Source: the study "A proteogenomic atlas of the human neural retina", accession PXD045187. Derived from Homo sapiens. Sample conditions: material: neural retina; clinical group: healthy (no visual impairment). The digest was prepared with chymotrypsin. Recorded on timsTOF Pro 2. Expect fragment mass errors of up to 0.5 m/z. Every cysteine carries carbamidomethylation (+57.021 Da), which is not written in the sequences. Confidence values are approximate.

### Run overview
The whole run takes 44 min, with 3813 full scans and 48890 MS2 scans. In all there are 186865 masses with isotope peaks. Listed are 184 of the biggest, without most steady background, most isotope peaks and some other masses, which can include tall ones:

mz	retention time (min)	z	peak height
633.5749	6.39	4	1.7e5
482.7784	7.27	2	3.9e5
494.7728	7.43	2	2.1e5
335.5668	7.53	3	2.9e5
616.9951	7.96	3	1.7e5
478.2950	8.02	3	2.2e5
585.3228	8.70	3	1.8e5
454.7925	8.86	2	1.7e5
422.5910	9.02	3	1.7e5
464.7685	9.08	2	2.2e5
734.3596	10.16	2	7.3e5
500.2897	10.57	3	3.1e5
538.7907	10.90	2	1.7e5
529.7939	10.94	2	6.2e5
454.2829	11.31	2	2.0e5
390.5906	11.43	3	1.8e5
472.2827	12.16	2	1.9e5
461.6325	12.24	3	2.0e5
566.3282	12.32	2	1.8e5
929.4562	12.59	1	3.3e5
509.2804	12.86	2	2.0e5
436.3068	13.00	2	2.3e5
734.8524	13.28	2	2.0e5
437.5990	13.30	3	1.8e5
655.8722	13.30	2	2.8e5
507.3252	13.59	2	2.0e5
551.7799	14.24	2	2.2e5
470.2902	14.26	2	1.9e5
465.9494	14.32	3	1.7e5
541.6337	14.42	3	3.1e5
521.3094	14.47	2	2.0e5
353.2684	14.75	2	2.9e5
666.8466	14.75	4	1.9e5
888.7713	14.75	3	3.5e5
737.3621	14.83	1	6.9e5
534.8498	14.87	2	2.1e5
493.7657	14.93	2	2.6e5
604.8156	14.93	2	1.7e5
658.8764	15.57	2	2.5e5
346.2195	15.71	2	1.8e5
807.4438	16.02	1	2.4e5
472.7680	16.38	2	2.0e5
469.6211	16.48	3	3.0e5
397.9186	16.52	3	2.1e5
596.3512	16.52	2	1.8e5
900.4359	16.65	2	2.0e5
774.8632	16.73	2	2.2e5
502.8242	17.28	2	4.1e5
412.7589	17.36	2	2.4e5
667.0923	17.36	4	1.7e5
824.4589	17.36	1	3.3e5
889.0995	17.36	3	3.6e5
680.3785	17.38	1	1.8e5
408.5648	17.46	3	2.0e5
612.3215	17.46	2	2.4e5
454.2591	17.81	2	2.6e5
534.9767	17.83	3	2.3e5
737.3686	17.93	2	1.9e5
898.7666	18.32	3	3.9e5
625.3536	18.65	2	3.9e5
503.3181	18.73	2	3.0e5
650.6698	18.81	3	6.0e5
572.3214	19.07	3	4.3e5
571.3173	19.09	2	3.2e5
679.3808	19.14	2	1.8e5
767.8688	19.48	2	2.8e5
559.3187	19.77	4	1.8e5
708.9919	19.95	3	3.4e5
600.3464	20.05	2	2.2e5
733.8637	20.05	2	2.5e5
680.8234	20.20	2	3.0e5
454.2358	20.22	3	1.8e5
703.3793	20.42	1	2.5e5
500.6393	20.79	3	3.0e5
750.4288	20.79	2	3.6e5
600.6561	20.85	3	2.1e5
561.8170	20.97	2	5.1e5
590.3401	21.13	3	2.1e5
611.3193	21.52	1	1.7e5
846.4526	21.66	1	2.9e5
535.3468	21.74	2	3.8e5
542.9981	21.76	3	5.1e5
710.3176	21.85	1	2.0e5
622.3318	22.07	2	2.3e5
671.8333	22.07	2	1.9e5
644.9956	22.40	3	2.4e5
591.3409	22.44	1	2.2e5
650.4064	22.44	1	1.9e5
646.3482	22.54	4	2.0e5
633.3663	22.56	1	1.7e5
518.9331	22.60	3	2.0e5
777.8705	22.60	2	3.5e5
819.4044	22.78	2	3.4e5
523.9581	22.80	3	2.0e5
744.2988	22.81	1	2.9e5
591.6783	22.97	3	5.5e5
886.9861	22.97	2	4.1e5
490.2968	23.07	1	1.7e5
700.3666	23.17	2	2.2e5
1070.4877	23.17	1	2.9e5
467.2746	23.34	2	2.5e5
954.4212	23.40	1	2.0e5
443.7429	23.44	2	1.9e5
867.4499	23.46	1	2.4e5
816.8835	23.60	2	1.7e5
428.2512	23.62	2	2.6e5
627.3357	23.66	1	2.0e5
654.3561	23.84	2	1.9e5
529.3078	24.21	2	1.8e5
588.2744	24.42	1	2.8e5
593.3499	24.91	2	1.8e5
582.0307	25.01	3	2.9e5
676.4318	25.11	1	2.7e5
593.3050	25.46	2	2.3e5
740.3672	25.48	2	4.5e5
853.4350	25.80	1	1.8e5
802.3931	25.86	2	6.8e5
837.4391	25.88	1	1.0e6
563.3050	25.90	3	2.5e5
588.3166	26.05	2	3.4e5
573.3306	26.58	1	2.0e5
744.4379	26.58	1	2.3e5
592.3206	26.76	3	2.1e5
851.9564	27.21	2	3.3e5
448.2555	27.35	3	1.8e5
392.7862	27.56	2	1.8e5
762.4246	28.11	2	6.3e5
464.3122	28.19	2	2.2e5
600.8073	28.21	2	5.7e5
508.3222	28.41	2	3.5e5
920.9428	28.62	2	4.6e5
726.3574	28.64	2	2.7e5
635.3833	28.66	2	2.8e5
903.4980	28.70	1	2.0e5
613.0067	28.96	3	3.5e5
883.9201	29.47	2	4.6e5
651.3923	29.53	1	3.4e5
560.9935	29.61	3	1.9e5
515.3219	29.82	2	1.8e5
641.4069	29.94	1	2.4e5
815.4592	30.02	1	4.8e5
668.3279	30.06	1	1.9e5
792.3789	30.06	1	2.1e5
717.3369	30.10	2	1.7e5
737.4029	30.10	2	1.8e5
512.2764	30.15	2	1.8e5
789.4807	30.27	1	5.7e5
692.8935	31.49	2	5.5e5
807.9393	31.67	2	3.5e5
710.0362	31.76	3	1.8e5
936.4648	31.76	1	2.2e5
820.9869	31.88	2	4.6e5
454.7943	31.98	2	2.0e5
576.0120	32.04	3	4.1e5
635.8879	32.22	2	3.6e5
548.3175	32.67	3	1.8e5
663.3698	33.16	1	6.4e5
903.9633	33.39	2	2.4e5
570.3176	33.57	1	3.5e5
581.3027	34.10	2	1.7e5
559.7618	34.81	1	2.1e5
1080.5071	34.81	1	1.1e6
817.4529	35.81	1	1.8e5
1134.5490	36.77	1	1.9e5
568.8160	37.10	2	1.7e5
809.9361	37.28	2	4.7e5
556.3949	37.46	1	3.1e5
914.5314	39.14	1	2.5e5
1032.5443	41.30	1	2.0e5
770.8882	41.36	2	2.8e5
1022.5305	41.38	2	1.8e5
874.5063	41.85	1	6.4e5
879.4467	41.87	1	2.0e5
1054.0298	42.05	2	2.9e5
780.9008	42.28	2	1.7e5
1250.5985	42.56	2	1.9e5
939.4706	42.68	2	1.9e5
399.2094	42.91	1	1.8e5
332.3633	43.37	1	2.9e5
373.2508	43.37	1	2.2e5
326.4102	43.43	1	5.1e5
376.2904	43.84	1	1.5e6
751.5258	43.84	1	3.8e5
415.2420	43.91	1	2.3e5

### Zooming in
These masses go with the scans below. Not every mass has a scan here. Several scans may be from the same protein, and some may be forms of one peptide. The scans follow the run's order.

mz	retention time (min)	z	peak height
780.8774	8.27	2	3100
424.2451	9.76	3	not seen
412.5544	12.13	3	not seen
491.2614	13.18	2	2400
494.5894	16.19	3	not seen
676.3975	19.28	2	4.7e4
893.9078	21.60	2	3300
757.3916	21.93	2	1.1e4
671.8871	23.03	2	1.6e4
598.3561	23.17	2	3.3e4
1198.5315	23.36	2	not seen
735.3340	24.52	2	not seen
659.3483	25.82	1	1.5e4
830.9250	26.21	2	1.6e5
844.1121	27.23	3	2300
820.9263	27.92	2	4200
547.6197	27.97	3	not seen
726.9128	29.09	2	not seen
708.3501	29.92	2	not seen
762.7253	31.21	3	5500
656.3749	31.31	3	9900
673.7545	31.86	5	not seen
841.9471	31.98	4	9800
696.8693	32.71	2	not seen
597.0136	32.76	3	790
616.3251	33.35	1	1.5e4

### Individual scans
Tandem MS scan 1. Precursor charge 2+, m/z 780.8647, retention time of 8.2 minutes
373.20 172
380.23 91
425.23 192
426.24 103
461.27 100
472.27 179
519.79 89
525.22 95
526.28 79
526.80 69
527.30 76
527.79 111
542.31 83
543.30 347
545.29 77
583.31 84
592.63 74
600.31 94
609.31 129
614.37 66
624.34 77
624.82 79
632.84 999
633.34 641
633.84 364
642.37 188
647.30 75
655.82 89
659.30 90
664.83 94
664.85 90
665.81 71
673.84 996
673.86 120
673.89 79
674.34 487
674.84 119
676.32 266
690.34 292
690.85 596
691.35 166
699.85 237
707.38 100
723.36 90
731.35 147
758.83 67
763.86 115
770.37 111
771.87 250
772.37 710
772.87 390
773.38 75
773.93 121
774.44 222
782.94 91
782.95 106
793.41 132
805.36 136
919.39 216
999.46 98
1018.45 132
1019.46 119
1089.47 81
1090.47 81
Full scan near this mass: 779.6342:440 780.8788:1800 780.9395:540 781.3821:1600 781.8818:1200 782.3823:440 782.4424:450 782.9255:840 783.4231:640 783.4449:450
Assignments:
425.23 → y3 +KDY
676.32 → y5 +NH
805.36 → y6 +E
919.39 → y7 +N
1018.45 → y8 +V
1089.47 → y9 +A
609.31 → y10^2 +K
673.84 → y11^2 +E
731.35 → y12^2 +D
472.27 → b4
543.30 → b5 +A
642.37 → b6 +V
999.46 → b9 +NEN
632.84 → b11^2 +HK
659.30 → y5-NH3
525.22 → b5-H2O
624.34 → b6-H2O
614.37 → a6
771.87 → prec-H2O^2
Suggested sequence: VDEKAVNENHKDY (confidence 0.99)
Protein: Serine/threonine-protein phosphatase 2A activator (PTPA, Q15257)

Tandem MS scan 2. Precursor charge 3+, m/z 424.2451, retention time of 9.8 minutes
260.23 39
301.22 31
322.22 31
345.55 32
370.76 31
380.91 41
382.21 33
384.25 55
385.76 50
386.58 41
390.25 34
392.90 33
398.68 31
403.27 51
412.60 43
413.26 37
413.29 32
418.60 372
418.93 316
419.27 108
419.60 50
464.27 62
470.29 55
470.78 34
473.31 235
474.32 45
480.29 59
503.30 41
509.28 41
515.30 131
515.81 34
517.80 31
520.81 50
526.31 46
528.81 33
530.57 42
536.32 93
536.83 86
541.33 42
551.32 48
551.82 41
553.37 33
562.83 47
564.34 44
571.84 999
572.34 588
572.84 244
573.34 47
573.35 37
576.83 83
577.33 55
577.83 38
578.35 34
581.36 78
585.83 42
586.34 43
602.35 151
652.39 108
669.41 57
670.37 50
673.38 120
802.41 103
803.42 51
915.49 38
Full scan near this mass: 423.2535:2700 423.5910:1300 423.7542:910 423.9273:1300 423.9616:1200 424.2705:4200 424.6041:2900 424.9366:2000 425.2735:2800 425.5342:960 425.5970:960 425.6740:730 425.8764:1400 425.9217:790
Assignments:
473.31 → y4
602.35 → y5 +E
673.38 → y6 +A
802.41 → y7 +E
915.49 → y8 +I
536.32 → y9^2 +R
571.84 → y10^2 +A
669.41 → b6
652.39 → b6-NH3
418.60 → prec-H2O^3
474.32 → y4 iso1
803.42 → y7 iso1
Suggested sequence: KARIEAENRAL (confidence 0.98)
Protein: Plectin (PLEC, Q15149)

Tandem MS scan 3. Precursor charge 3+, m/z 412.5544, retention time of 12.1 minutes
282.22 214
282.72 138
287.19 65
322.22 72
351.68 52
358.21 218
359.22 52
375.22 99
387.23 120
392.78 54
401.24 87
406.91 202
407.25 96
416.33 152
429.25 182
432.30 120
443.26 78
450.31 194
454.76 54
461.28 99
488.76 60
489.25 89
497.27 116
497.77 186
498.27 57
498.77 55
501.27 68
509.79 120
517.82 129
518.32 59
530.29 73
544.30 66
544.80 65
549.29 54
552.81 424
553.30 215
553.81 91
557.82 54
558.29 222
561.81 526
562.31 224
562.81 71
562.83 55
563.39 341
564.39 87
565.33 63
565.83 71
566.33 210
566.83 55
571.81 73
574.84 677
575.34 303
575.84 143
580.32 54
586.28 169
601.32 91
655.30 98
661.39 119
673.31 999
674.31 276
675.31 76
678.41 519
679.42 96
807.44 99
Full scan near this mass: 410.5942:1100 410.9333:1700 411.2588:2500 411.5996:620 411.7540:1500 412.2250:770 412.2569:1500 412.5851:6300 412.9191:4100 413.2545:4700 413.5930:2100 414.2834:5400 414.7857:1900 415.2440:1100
Assignments:
416.33 → y3 +RKL
563.39 → y4 +F
282.22 → y4^2
678.41 → y5 +D
807.44 → y6 +E
517.82 → y8^2 +RA
574.84 → y9^2 +N
358.21 → b3 +SNR
429.25 → b4 +A
558.29 → b5 +E
673.31 → b6 +D
488.76 → b8^2 +FR
552.81 → b9^2 +K
661.39 → y5-NH3
655.30 → b6-H2O
401.24 → a4
406.91 → prec-H2O^3
359.22 → b3 iso1
564.39 → y4 iso1
674.31 → b6 iso1
679.42 → y5 iso1
Suggested sequence: SNRAEDFRKL (confidence 0.99)
Protein: Peroxiredoxin-2 (PRDX2, P32119)

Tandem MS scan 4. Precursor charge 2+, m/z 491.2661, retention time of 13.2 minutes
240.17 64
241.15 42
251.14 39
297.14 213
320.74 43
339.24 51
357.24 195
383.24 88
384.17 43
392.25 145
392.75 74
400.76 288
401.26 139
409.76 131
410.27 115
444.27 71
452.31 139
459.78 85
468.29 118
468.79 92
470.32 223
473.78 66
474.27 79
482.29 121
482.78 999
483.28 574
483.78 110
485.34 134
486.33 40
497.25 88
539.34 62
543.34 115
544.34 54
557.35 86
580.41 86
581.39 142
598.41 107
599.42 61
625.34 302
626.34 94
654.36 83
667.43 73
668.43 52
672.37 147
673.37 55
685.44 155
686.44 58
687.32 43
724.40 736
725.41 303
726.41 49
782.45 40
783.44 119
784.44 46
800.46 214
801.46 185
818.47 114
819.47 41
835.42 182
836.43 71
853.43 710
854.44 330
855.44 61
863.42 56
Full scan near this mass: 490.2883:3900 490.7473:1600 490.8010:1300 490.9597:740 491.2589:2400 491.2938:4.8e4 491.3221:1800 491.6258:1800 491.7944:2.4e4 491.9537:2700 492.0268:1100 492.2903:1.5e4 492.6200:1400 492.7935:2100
Assignments:
297.14 → y2 +DY
384.17 → y3 +S
497.25 → y4 +L
625.34 → y5 +K
724.40 → y6 +V
853.43 → y7 +E
357.24 → b3 +KEV
485.34 → b4 +K
598.41 → b5 +L
685.44 → b6 +S
800.46 → b7 +D
835.42 → y7-H2O
240.17 → b2-H2O
339.24 → b3-H2O
468.29 → b4-NH3
580.41 → b5-H2O
581.39 → b5-NH3
667.43 → b6-H2O
782.45 → b7-H2O
783.44 → b7-NH3
482.29 → prec-H2O^2
486.33 → b4 iso1
626.34 → y5 iso1
686.44 → b6 iso1
725.41 → y6 iso1
784.44 → b7-NH3 iso1
854.44 → y7 iso1
Suggested sequence: KEVKLSDY (confidence 0.99)
Protein: Peroxiredoxin-2 (PRDX2, P32119)

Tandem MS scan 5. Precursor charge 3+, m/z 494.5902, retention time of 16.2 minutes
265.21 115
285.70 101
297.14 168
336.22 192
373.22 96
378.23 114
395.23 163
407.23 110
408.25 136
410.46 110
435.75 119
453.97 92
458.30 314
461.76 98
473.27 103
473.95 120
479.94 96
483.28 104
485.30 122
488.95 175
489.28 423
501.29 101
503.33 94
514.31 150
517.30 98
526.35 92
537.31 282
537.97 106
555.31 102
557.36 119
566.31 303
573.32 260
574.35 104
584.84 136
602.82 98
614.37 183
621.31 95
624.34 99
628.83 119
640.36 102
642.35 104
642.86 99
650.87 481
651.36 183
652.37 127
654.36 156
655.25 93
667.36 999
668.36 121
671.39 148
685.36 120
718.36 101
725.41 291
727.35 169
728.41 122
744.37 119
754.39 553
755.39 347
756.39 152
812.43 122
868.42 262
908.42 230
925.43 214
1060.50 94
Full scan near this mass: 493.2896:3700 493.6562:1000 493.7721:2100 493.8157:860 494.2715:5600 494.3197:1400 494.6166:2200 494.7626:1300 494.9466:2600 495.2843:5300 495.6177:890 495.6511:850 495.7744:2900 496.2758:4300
Assignments:
297.14 → y2 +DY
566.31 → y4 +RI
667.36 → y5 +T
754.39 → y6 +S
868.42 → y7 +N
925.43 → y8 +G
458.30 → b4
557.36 → b5 +V
614.37 → b6 +G
408.25 → b8^2 +NS
650.87 → b12^2
488.95 → prec-H2O^3
668.36 → y5 iso1
755.39 → y6 iso1
Suggested sequence: LKESVGNSTRIDY (confidence 0.99)
Protein: Serine/threonine-protein phosphatase 2A activator (PTPA, Q15257)

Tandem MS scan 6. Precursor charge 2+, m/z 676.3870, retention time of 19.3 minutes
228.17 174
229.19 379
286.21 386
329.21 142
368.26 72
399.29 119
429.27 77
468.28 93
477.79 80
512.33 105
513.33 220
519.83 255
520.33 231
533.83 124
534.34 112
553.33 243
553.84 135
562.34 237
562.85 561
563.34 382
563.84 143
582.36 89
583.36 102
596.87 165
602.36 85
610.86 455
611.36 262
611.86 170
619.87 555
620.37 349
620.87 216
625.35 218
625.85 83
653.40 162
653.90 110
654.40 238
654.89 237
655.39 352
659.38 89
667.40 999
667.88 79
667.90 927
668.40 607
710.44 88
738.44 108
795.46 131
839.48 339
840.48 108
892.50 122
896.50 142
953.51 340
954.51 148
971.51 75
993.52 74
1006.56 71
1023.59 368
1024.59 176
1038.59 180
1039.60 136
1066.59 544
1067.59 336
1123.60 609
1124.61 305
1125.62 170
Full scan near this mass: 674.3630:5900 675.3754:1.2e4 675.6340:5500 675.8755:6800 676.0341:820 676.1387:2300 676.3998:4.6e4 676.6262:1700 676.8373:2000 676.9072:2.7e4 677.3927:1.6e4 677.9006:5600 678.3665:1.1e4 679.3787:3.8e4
Assignments:
229.19 → y2 +PL
286.21 → y3 +G
399.29 → y4 +L
513.33 → y6 +GG
1023.59 → y10
512.33 → y10^2
1124.61 → y11 +T
562.85 → y11^2
619.87 → y12^2 +N
228.17 → b2 +IN
329.21 → b3 +T
582.36 → b5 +PR
710.44 → b6 +K
839.48 → b7 +E
896.50 → b8 +G
953.51 → b9 +G
1066.59 → b10 +L
533.83 → b10^2
1123.60 → b11 +G
1006.56 → y10-NH3
1038.59 → a10
610.86 → b12^2 or y12-H2O^2
667.40 → prec-H2O^2
840.48 → b7 iso1
954.51 → b9 iso1
1024.59 → y10 iso1
1067.59 → b10 iso1
1125.62 → y11 iso1
Suggested sequence: INTPRKEGGLGPL (confidence 0.99)
Protein: Peroxiredoxin-2 (PRDX2, P32119)

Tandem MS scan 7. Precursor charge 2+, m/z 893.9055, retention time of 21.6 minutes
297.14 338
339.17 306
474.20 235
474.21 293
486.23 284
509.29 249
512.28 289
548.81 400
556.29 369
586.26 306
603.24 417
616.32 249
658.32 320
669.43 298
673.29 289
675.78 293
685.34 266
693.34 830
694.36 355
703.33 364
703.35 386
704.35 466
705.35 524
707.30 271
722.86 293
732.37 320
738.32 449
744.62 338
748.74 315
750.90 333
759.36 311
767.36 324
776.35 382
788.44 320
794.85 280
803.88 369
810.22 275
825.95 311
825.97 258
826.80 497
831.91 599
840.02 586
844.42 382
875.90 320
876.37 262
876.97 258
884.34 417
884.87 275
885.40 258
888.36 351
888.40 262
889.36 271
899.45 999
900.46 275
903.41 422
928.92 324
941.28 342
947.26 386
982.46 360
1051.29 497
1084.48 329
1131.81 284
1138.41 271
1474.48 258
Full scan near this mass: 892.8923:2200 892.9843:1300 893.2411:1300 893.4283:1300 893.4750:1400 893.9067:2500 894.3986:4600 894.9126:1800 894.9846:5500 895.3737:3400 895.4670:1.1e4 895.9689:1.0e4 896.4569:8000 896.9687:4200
Assignments:
297.14 → y2 +DY
586.26 → y5 +TTS
673.29 → y6 +S
888.36 → y8 +SQ
1084.48 → y10 +PV
703.35 → b8
899.45 → b10 +PV
556.29 → b7-H2O
685.34 → b8-H2O
884.87 → prec-H2O^2
900.46 → b10 iso1
Suggested sequence: SGIGSTAEPVSQSTTSDY (confidence 0.90)
Protein: Protein LYRIC (MTDH, Q86UE4)

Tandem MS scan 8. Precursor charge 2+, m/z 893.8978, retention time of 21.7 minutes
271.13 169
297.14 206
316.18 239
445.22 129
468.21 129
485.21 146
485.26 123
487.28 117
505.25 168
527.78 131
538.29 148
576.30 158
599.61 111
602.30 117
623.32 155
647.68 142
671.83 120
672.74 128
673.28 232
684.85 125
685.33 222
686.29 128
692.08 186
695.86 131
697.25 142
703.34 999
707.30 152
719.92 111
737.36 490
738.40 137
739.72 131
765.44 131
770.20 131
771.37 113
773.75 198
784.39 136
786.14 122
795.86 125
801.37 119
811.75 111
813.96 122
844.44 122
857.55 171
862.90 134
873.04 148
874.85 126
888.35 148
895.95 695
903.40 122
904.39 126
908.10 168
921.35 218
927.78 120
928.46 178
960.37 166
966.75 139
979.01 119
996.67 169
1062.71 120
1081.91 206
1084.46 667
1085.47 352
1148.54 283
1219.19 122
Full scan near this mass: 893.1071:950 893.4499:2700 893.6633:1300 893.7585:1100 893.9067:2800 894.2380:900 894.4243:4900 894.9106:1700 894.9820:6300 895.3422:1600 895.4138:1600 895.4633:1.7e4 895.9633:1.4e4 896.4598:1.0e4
Same precursor as scan 7 and at about the same time. Shared peaks include scan 7's b8, y6, y8 and y10.
Assignments:
673.28 → y6
801.37 → y7 +Q
888.35 → y8 +S
1084.46 → y10 +PV
703.34 → b8
784.39 → y7-NH3
685.33 → b8-H2O
297.14 → y2 or b4-H2O
485.21 → y4 or b6-H2O
686.29 → b8-H2O iso1
1085.47 → y10 iso1
Suggested sequence: SGIGSTAEPVSQSTTSDY (confidence 0.90)
Protein: Protein LYRIC (MTDH, Q86UE4)

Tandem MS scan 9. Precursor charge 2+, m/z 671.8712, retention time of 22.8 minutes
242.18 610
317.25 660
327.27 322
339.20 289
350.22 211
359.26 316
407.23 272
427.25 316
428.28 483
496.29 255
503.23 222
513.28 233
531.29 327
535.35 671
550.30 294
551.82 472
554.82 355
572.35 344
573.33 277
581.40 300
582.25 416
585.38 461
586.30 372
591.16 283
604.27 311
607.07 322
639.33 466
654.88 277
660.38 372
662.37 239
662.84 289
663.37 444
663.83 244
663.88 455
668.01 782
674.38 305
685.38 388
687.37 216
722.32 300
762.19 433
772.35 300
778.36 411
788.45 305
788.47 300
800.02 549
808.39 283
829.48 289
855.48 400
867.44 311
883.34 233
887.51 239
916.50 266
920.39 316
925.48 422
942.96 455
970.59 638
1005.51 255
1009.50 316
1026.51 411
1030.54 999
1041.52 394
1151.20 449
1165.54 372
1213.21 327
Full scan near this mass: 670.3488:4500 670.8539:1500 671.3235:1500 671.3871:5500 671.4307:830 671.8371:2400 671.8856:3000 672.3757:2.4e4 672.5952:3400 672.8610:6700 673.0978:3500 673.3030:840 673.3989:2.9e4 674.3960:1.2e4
Assignments:
317.25 → y3 +KGL
531.29 → y5 +IT
788.45 → y8 +GEA
916.50 → y9 +Q
1030.54 → y10 +N
572.35 → y11^2 +L
427.25 → b4
925.48 → b9
1026.51 → b10 +T
513.28 → y5-H2O
662.84 → prec-H2O^2
Suggested sequence: AQLNQGEAITKGL (confidence 0.99)
Protein: Adenylyl cyclase-associated protein 2 (CAP2, P40123)

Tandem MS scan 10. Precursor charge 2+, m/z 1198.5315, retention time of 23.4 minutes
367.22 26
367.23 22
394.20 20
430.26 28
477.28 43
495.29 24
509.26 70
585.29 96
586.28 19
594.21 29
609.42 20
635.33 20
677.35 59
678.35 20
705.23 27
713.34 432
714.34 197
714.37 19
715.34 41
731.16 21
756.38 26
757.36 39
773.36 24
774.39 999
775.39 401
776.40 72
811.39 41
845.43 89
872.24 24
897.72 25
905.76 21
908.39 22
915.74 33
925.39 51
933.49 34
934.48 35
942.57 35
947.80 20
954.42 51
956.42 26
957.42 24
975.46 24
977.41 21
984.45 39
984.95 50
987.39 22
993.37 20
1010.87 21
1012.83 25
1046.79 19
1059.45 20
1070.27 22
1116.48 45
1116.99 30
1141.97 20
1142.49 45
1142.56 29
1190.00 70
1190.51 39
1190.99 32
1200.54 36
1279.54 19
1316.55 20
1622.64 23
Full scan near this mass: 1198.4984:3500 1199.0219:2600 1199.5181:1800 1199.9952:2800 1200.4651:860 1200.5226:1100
Assignments:
509.26 → y4
677.35 → y6 +PA
774.39 → y7 +P
845.43 → y8 +A
1190.51 → y11 +SEE
984.45 → y18^2
585.29 → b5
713.34 → b6 +Q
1622.64 → b15
756.38 → y7-H2O
757.36 → y7-NH3
956.42 → y9-H2O
987.39 → b9-NH3
586.28 → b5 iso1
678.35 → y6 iso1
714.34 → b6 iso1
775.39 → y7 iso1
Suggested sequence: (ac)-AEGERQPPPDSSEEAPPATQNF (confidence 0.99)
Protein: Serine/threonine-protein phosphatase 2A activator (PTPA, Q15257)

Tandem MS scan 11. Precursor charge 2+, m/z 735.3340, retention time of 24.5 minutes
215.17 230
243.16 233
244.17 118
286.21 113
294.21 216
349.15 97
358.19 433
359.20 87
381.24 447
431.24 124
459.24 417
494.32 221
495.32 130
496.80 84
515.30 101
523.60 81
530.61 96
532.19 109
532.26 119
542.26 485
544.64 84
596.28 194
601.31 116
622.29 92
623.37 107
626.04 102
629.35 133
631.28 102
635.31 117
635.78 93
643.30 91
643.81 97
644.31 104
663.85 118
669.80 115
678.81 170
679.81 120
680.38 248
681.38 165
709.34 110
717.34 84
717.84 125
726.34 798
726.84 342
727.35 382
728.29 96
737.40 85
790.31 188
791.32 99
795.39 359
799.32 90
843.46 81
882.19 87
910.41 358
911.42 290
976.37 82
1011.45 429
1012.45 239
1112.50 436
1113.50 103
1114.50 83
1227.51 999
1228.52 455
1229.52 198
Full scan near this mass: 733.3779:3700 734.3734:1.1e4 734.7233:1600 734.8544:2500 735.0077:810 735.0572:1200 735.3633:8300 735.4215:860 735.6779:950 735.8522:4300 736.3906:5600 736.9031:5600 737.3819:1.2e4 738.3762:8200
Assignments:
294.21 → y2 +KF
381.24 → y3 +S
494.32 → y4 +L
623.37 → y5 +E
680.38 → y6 +G
795.39 → y7 +D
910.41 → y8 +D
1011.45 → y9 +T
1112.50 → y10 +T
1227.51 → y11 +D
678.81 → y12^2 +E
243.16 → b2 +LE
358.19 → b3 +D
459.24 → b4 +T
790.31 → b7 +TDD
976.37 → b9 +GE
542.26 → b5-H2O
215.17 → a2
431.24 → a4
532.26 → a5
726.34 → prec-H2O^2
359.20 → b3 iso1
791.32 → b7 iso1
1012.45 → y9 iso1
1113.50 → y10 iso1
1228.52 → y11 iso1
Suggested sequence: LEDTTDDGELSKF (confidence 0.99)
Protein: Septin-4 (SEPTIN4, O43236)

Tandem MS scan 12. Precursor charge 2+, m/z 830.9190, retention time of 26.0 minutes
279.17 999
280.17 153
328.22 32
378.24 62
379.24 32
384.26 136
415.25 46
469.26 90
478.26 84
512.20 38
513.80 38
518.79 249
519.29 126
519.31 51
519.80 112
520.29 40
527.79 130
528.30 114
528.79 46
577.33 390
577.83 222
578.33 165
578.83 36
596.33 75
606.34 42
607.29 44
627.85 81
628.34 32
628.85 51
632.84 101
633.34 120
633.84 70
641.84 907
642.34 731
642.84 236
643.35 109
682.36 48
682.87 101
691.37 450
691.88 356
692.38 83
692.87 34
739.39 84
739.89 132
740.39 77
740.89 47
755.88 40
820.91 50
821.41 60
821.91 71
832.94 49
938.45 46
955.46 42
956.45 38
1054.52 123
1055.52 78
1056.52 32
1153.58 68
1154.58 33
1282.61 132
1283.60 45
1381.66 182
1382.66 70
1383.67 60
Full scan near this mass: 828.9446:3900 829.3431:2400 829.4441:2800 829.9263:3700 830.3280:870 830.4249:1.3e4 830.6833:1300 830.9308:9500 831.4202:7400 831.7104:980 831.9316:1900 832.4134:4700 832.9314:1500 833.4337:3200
Assignments:
279.17 → y2 +PY
378.24 → y3 +V
606.34 → y5 +VE
384.26 → b3 +RIN
596.33 → b5 +PD
740.39 → b7 +GS
955.46 → b9 +QS
478.26 → b9^2
1054.52 → b10 +V
527.79 → b10^2
1153.58 → b11 +V
577.33 → b11^2
1282.61 → b12 +E
641.84 → b12^2
1381.66 → b13 +V
691.37 → b13^2
739.89 → b14^2 +P
938.45 → b9-NH3
821.41 → prec-H2O^2
1055.52 → b10 iso1
1154.58 → b11 iso1
1283.60 → b12 iso1
1382.66 → b13 iso1
Suggested sequence: RINPDGSQSVVEVPY with an M+1 precursor (confidence 0.99)
Protein: Protein canopy homolog 2 (CNPY2, Q9Y2B0)

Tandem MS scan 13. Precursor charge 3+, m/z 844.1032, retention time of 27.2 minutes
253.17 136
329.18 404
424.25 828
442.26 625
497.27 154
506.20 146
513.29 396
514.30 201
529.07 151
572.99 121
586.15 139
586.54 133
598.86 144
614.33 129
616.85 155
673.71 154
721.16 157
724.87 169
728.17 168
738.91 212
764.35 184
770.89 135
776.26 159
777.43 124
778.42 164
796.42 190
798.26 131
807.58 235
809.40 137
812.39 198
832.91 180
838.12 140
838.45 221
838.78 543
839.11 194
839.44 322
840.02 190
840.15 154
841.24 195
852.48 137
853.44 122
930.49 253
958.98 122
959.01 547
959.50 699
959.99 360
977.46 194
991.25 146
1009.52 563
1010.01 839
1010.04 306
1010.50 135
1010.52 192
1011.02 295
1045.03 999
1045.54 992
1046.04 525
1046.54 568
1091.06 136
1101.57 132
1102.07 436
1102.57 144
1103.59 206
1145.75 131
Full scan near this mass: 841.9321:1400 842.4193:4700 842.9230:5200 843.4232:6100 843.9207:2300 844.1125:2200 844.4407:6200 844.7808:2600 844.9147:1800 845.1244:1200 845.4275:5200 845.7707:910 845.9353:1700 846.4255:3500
Assignments:
253.17 → y2 +AY
852.48 → y15^2
930.49 → y17^2 +GV
959.50 → y18^2 +G
1010.01 → y19^2 +T
673.71 → y19^3
1045.03 → y20^2 +A
1102.07 → y21^2 +I
329.18 → b3 +EAQ
442.26 → b4 +I
513.29 → b5 +A
614.33 → b6 +T
424.25 → b4-H2O
809.40 → b9-H2O
838.45 → prec-H2O^3
Suggested sequence: EAQIATGGVIDPVHSHRVPVDVAY (confidence 0.90)
Protein: Plectin (PLEC, Q15149) (or a close relative)

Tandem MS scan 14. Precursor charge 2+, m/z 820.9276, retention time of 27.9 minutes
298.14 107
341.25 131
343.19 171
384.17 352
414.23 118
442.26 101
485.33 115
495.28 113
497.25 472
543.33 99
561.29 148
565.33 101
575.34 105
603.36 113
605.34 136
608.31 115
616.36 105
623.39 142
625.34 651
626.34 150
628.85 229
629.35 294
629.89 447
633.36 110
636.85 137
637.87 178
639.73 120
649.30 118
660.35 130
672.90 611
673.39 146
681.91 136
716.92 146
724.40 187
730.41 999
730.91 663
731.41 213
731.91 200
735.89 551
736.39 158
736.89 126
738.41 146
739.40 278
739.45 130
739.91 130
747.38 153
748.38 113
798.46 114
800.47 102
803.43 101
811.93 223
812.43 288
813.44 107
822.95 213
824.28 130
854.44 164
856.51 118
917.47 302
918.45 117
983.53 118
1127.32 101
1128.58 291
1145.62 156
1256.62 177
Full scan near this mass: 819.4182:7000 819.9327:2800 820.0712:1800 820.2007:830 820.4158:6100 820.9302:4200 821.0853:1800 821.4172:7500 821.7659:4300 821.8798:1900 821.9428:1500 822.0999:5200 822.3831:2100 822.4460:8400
Compared with scan 4, the neutral mass is about 659.32 Da heavier. Shared peaks include scan 4's y3, y4, y5 and y6.
Assignments:
384.17 → y3 +SDY
497.25 → y4 +L
625.34 → y5 +K
724.40 → y6 +V
1128.58 → y9 +FKE
1256.62 → y11 +GA
628.85 → y11^2
735.89 → y13^2 +VD
442.26 → b5
660.35 → b7 +AF
917.47 → b9 +KE
672.90 → b13^2
730.41 → b14^2 +D
608.31 → y5-NH3
495.28 → b6-H2O
414.23 → a5
485.33 → a6
811.93 → prec-H2O^2
626.34 → y5 iso1
918.45 → b9 iso1
Suggested sequence: AVVDGAFKEVKLSDY (confidence 0.99)
Protein: Peroxiredoxin-2 (PRDX2, P32119)

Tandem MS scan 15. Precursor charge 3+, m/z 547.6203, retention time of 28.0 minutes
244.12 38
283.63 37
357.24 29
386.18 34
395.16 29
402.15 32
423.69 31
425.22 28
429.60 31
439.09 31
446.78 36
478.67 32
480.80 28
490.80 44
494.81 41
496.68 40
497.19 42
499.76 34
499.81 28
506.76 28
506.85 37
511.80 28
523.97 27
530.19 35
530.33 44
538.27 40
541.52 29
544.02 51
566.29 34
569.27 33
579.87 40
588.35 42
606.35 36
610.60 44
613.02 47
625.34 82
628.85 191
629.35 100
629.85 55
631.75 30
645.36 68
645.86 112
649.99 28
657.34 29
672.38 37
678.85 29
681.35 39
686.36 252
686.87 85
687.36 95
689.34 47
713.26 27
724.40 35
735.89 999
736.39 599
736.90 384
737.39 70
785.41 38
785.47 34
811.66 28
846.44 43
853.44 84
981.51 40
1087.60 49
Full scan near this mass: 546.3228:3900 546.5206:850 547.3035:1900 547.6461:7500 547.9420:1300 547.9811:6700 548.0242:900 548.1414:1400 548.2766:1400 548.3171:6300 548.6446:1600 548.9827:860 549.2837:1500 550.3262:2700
The same neutral mass as scan 14, in a different charge state and at about the same time. Shared peaks include scan 14's y4, y5, y6, y11^2 and y13^2.
Assignments:
497.19 → y4
625.34 → y5 +K
724.40 → y6 +V
853.44 → y7 +E
981.51 → y8 +K
628.85 → y11^2 +GAF
686.36 → y12^2 +D
735.89 → y13^2 +V
785.41 → y14^2 +V
Suggested sequence: AVVDGAFKEVKLSDY (confidence 0.99)
Protein: Peroxiredoxin-2 (PRDX2, P32119)

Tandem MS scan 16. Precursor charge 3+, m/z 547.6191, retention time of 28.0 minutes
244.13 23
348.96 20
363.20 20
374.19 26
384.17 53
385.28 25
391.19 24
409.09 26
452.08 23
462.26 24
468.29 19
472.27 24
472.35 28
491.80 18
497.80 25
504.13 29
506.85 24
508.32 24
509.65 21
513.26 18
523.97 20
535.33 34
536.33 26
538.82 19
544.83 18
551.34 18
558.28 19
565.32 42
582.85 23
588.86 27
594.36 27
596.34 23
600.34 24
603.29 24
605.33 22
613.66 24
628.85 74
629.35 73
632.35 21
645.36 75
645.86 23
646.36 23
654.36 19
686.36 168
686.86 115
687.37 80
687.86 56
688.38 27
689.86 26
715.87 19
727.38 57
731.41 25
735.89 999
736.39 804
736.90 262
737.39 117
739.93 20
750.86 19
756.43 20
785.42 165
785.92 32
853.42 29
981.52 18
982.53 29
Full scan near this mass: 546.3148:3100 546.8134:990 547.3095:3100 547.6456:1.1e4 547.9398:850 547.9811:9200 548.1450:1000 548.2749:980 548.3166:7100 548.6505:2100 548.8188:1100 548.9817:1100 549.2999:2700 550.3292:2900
Same precursor as scan 15 and at about the same time. Recurring here: that scan's y7, y8, y11^2, y12^2, y13^2 and y14^2.
Assignments:
384.17 → y3 +SDY
853.42 → y7
981.52 → y8 +K
600.34 → y10^2 +AF
628.85 → y11^2 +G
686.36 → y12^2 +D
735.89 → y13^2 +V
785.42 → y14^2 +V
Suggested sequence: AVVDGAFKEVKLSDY (confidence 0.99)
Protein: Peroxiredoxin-2 (PRDX2, P32119)

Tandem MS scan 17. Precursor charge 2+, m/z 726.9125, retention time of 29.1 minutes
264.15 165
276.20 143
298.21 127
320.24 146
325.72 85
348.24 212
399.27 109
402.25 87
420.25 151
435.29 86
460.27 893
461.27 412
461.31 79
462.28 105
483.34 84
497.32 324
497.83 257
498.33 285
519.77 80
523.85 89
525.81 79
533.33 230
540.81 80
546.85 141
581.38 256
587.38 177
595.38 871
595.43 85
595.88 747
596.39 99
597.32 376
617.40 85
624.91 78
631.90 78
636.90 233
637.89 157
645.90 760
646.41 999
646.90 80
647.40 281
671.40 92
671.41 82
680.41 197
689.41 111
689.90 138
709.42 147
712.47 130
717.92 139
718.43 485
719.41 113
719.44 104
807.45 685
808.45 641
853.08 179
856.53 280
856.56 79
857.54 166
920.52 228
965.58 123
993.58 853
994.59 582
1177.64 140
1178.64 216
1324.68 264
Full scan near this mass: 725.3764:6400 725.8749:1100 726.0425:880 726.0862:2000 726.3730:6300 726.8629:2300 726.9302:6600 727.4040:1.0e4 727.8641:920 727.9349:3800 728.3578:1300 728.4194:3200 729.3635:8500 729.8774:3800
Assignments:
264.15 → y3 +TSG
460.27 → y5 +PV
597.32 → y6 +H
807.45 → y8 +PI
920.52 → y9 +L
1177.64 → y12 +GSL
1324.68 → y13 +F
276.20 → b2 +KF
420.25 → b4 +GS
533.33 → b5 +L
646.41 → b6 +L
856.53 → b8 +PI
993.58 → b9 +H
497.32 → b9^2
595.38 → b11^2 +PV
645.90 → b12^2 +T
689.41 → b13^2 +S
402.25 → b4-H2O
965.58 → a9
717.92 → prec-H2O^2
994.59 → b9 iso1
Suggested sequence: KFGSLLPIHPVTSG (confidence 0.99)
Protein: Serine/threonine-protein phosphatase 2A activator (PTPA, Q15257)

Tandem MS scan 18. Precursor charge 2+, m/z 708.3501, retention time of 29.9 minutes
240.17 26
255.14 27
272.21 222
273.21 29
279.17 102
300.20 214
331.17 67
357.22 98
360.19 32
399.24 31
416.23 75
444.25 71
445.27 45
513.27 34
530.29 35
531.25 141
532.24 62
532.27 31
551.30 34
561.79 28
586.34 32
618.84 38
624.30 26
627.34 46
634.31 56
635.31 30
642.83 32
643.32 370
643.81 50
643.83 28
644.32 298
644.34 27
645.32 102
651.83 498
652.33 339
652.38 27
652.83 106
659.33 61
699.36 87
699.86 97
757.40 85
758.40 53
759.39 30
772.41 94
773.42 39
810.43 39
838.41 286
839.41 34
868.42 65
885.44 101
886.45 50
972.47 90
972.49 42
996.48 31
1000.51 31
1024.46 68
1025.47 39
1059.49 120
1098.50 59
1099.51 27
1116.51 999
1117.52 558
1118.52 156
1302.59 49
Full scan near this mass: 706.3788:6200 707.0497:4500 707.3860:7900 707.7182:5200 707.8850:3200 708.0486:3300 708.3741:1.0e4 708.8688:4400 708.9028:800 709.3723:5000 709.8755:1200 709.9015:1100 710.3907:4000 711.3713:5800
Assignments:
279.17 → y2 +PY
644.32 → y5 +IDH
757.40 → y6 +L
885.44 → y7 +Q
972.47 → y8 +S
1059.49 → y9 +S
530.29 → y9^2
1116.51 → y10 +G
1302.59 → y11 +W
651.83 → y11^2
300.20 → b2 +IW
357.22 → b3 +G
444.25 → b4 +S
659.33 → b6 +SQ
772.41 → b7 +L
1000.51 → b9 +ID
1098.50 → y10-H2O
272.21 → a2
531.25 → y4 or b5
699.36 → prec-H2O^2
758.40 → y6 iso1
773.42 → b7 iso1
886.45 → y7 iso1
1117.52 → y10 iso1
Suggested sequence: IWGSSQLIDHPY (confidence 0.99)
Protein: Serine/threonine-protein phosphatase 2A activator (PTPA, Q15257)

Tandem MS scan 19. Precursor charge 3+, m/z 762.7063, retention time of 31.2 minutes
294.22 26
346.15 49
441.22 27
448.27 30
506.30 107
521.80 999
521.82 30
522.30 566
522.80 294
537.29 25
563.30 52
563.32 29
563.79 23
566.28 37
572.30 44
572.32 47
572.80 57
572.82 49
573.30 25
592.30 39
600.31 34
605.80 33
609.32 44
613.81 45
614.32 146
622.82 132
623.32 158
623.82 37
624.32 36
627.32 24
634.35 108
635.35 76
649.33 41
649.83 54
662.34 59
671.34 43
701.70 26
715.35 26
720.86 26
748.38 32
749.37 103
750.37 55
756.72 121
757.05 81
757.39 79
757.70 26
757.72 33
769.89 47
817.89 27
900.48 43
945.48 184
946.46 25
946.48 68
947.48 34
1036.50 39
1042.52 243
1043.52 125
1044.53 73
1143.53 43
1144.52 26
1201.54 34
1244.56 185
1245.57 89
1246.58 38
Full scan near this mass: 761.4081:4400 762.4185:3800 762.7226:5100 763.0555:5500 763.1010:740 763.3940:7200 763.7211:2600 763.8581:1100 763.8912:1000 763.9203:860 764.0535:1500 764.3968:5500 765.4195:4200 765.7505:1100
Assignments:
506.30 → y4
634.35 → y5 +Q
749.37 → y6 +D
945.48 → y8 +PV
1042.52 → y9 +P
521.80 → y9^2
600.31 → b5
1244.56 → b10
622.82 → b10^2
671.34 → b11^2 +P
756.72 → prec-H2O^3
750.37 → y6 iso1
946.46 → y8 iso1
1043.52 → y9 iso1
1245.57 → b10 iso1
Suggested sequence: NTLDRWIDETPPVDQPSRF (confidence 0.90)
Protein: Serine/threonine-protein phosphatase 2A activator (PTPA, Q15257)

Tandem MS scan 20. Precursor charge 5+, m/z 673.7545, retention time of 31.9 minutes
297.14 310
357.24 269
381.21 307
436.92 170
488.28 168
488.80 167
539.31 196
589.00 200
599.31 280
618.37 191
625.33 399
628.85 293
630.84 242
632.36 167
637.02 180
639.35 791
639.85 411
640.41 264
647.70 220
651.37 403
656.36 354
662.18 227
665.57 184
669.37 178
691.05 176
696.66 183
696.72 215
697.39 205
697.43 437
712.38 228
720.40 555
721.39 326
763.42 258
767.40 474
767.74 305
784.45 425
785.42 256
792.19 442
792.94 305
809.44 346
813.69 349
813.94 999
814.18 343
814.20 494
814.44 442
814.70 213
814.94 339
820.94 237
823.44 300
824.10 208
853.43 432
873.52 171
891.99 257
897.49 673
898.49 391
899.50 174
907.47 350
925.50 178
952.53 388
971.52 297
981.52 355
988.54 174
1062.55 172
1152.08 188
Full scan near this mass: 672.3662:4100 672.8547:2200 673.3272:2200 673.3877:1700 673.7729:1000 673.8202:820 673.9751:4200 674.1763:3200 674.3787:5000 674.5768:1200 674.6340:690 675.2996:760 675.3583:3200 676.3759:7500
Assignments:
297.14 → y2 +DY
625.33 → y5 +KLS
853.43 → y7 +EV
981.52 → y8 +K
628.85 → y11^2 +GAF
820.94 → y15^2
971.52 → y18^2 +KAT
647.70 → y18^3
696.72 → y19^3 +F
767.40 → y21^3 +PD
823.44 → y23^3 +PA
599.31 → b6
712.38 → b7 +I
897.49 → b9 +GK
639.35 → b13^2
665.57 → b20^3
Suggested sequence: (ac)-ASGNARIGKPAPDFKATAVVDGAFKEVKLSDY (confidence 0.35)
Protein: Peroxiredoxin-2 (PRDX2, P32119), if the peptide is right

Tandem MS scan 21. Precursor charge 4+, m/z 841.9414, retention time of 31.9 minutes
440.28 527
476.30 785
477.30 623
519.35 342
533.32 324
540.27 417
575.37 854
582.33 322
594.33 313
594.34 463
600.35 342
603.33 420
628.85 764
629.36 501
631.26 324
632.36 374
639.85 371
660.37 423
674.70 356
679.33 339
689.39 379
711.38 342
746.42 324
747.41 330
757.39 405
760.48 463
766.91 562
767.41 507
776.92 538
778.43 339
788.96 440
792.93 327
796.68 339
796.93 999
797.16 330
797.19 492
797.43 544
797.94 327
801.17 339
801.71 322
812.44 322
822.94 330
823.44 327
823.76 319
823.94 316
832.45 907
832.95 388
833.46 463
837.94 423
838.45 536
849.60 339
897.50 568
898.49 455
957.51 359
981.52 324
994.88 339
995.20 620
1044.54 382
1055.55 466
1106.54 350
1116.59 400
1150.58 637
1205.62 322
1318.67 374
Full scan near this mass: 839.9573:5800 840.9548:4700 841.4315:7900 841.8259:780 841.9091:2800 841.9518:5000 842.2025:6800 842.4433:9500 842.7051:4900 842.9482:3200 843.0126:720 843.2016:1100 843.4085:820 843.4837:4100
Assignments:
981.52 → y8
1044.54 → y19^2
1150.58 → y21^2 +PD
897.50 → b9
812.44 → b16^2
Suggested sequence: (ac)-ASGNARIGKPAPDFKATAVVDGAFKEVKLSDY (confidence 0.35)
Protein: Peroxiredoxin-2 (PRDX2, P32119), if the peptide is right

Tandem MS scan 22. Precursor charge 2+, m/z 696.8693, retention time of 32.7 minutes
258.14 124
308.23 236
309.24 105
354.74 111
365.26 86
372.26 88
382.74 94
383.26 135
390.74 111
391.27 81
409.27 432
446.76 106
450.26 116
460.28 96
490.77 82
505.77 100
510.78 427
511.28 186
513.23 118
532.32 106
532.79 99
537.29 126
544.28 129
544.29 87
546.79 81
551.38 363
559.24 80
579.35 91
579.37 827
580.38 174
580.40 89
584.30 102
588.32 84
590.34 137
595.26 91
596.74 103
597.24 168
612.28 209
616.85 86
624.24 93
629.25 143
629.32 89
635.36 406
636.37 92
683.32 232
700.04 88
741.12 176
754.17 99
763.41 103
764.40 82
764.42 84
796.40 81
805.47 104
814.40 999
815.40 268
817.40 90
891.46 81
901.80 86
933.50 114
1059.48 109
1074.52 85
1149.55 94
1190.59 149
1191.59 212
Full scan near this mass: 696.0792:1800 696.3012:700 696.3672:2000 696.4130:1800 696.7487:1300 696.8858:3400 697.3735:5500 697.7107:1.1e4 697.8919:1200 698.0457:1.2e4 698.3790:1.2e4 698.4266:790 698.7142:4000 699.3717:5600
Assignments:
588.32 → y5
814.40 → y7 +PE
365.26 → b4
579.37 → b6 +LT
805.47 → b8 +PE
933.50 → b9 +Q
1190.59 → b11 +QE
796.40 → y7-H2O
450.26 → a5
460.28 → y4 or b5-H2O
580.38 → b6 iso1
815.40 → y7 iso1
Suggested sequence: GLPPLTPEQQEAL (confidence 0.90)
Protein: Poly(U)-binding-splicing factor PUF60 (PUF60, Q9UHX1)

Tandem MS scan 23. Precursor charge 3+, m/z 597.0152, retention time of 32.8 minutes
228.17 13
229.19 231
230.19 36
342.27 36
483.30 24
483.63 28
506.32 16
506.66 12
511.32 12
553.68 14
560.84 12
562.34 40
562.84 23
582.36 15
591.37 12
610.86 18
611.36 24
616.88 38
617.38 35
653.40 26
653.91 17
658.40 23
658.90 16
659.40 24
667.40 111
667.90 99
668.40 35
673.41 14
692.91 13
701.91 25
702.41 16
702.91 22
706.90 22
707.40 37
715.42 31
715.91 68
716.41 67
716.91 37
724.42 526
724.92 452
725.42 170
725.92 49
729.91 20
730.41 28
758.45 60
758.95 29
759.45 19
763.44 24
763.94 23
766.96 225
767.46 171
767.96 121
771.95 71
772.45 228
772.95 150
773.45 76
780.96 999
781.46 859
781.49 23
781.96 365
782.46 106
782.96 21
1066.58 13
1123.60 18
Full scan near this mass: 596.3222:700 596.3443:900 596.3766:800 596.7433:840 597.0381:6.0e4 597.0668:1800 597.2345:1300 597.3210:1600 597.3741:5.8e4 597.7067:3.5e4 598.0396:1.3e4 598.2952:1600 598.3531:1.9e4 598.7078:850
Compared with scan 6, this peptide measures about 437.26 Da heavier. Shared peaks include scan 6's b10, b11 and y2.
Assignments:
229.19 → y2 +PL
342.27 → y3 +I
1066.58 → b10
1123.60 → b11 +G
562.34 → b11^2
667.40 → b13^2 +PL
724.42 → b14^2 +N
780.96 → b15^2 +I
Suggested sequence: INTPRKEGGLGPLNIPL (confidence 0.99)
Protein: Peroxiredoxin-2 (PRDX2, P32119)

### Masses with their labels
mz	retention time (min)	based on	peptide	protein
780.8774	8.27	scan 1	VDEKAVNENHKDY	PTPA
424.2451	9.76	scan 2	KARIEAENRAL	PLEC
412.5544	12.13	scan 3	SNRAEDFRKL	PRDX2
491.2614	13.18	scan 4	KEVKLSDY	PRDX2
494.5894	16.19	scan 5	LKESVGNSTRIDY	PTPA
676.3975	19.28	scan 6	INTPRKEGGLGPL	PRDX2
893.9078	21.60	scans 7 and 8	SGIGSTAEPVSQSTTSDY	MTDH
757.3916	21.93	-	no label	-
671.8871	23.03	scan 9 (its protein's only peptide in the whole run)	AQLNQGEAITKGL	CAP2 (rests on one peptide)
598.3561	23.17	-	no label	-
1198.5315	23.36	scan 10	(ac)-AEGERQPPPDSSEEAPPATQNF	PTPA
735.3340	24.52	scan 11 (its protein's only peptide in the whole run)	LEDTTDDGELSKF	SEPTIN4 (rests on one peptide)
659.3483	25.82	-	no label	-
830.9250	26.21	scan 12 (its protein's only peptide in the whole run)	RINPDGSQSVVEVPY with an M+1 precursor	CNPY2 (rests on one peptide)
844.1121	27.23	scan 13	EAQIATGGVIDPVHSHRVPVDVAY	PLEC (or a close relative)
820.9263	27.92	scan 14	AVVDGAFKEVKLSDY	PRDX2
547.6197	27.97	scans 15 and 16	AVVDGAFKEVKLSDY	PRDX2
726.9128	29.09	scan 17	KFGSLLPIHPVTSG	PTPA
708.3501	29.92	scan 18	IWGSSQLIDHPY	PTPA
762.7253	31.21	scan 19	NTLDRWIDETPPVDQPSRF	PTPA
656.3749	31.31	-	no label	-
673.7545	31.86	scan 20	(ac)-ASGNARIGKPAPDFKATAVVDGAFKEVKLSDY (only a guess)	PRDX2, if the peptide is right
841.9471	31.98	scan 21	(ac)-ASGNARIGKPAPDFKATAVVDGAFKEVKLSDY (only a guess)	PRDX2, if the peptide is right
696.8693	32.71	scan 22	GLPPLTPEQQEAL	PUF60
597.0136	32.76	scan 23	INTPRKEGGLGPLNIPL	PRDX2
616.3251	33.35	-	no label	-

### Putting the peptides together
- Scans 1, 5, 10, 17, 18 and 19: 6 peptides of Serine/threonine-protein phosphatase 2A activator (PTPA, Q15257). These scans cover residues 2-23, 117-135, 174-186, 256-267, 274-286 and 345-358 of its 358 residues.
- Scans 2 and 13: 2 peptides of Plectin (PLEC, Q15149). These scans cover residues 2381-2391 and 2944-2967 of its 4684 residues. 1 of the peptides could also come from a close relative.
- Scans 3, 4, 6, 14, 15, 16 and 23: 5 peptides of Peroxiredoxin-2 (PRDX2, P32119). These scans cover residues 19-33, 59-68 and 87-103 of its 198 residues. Scans 20 and 21 may belong here too.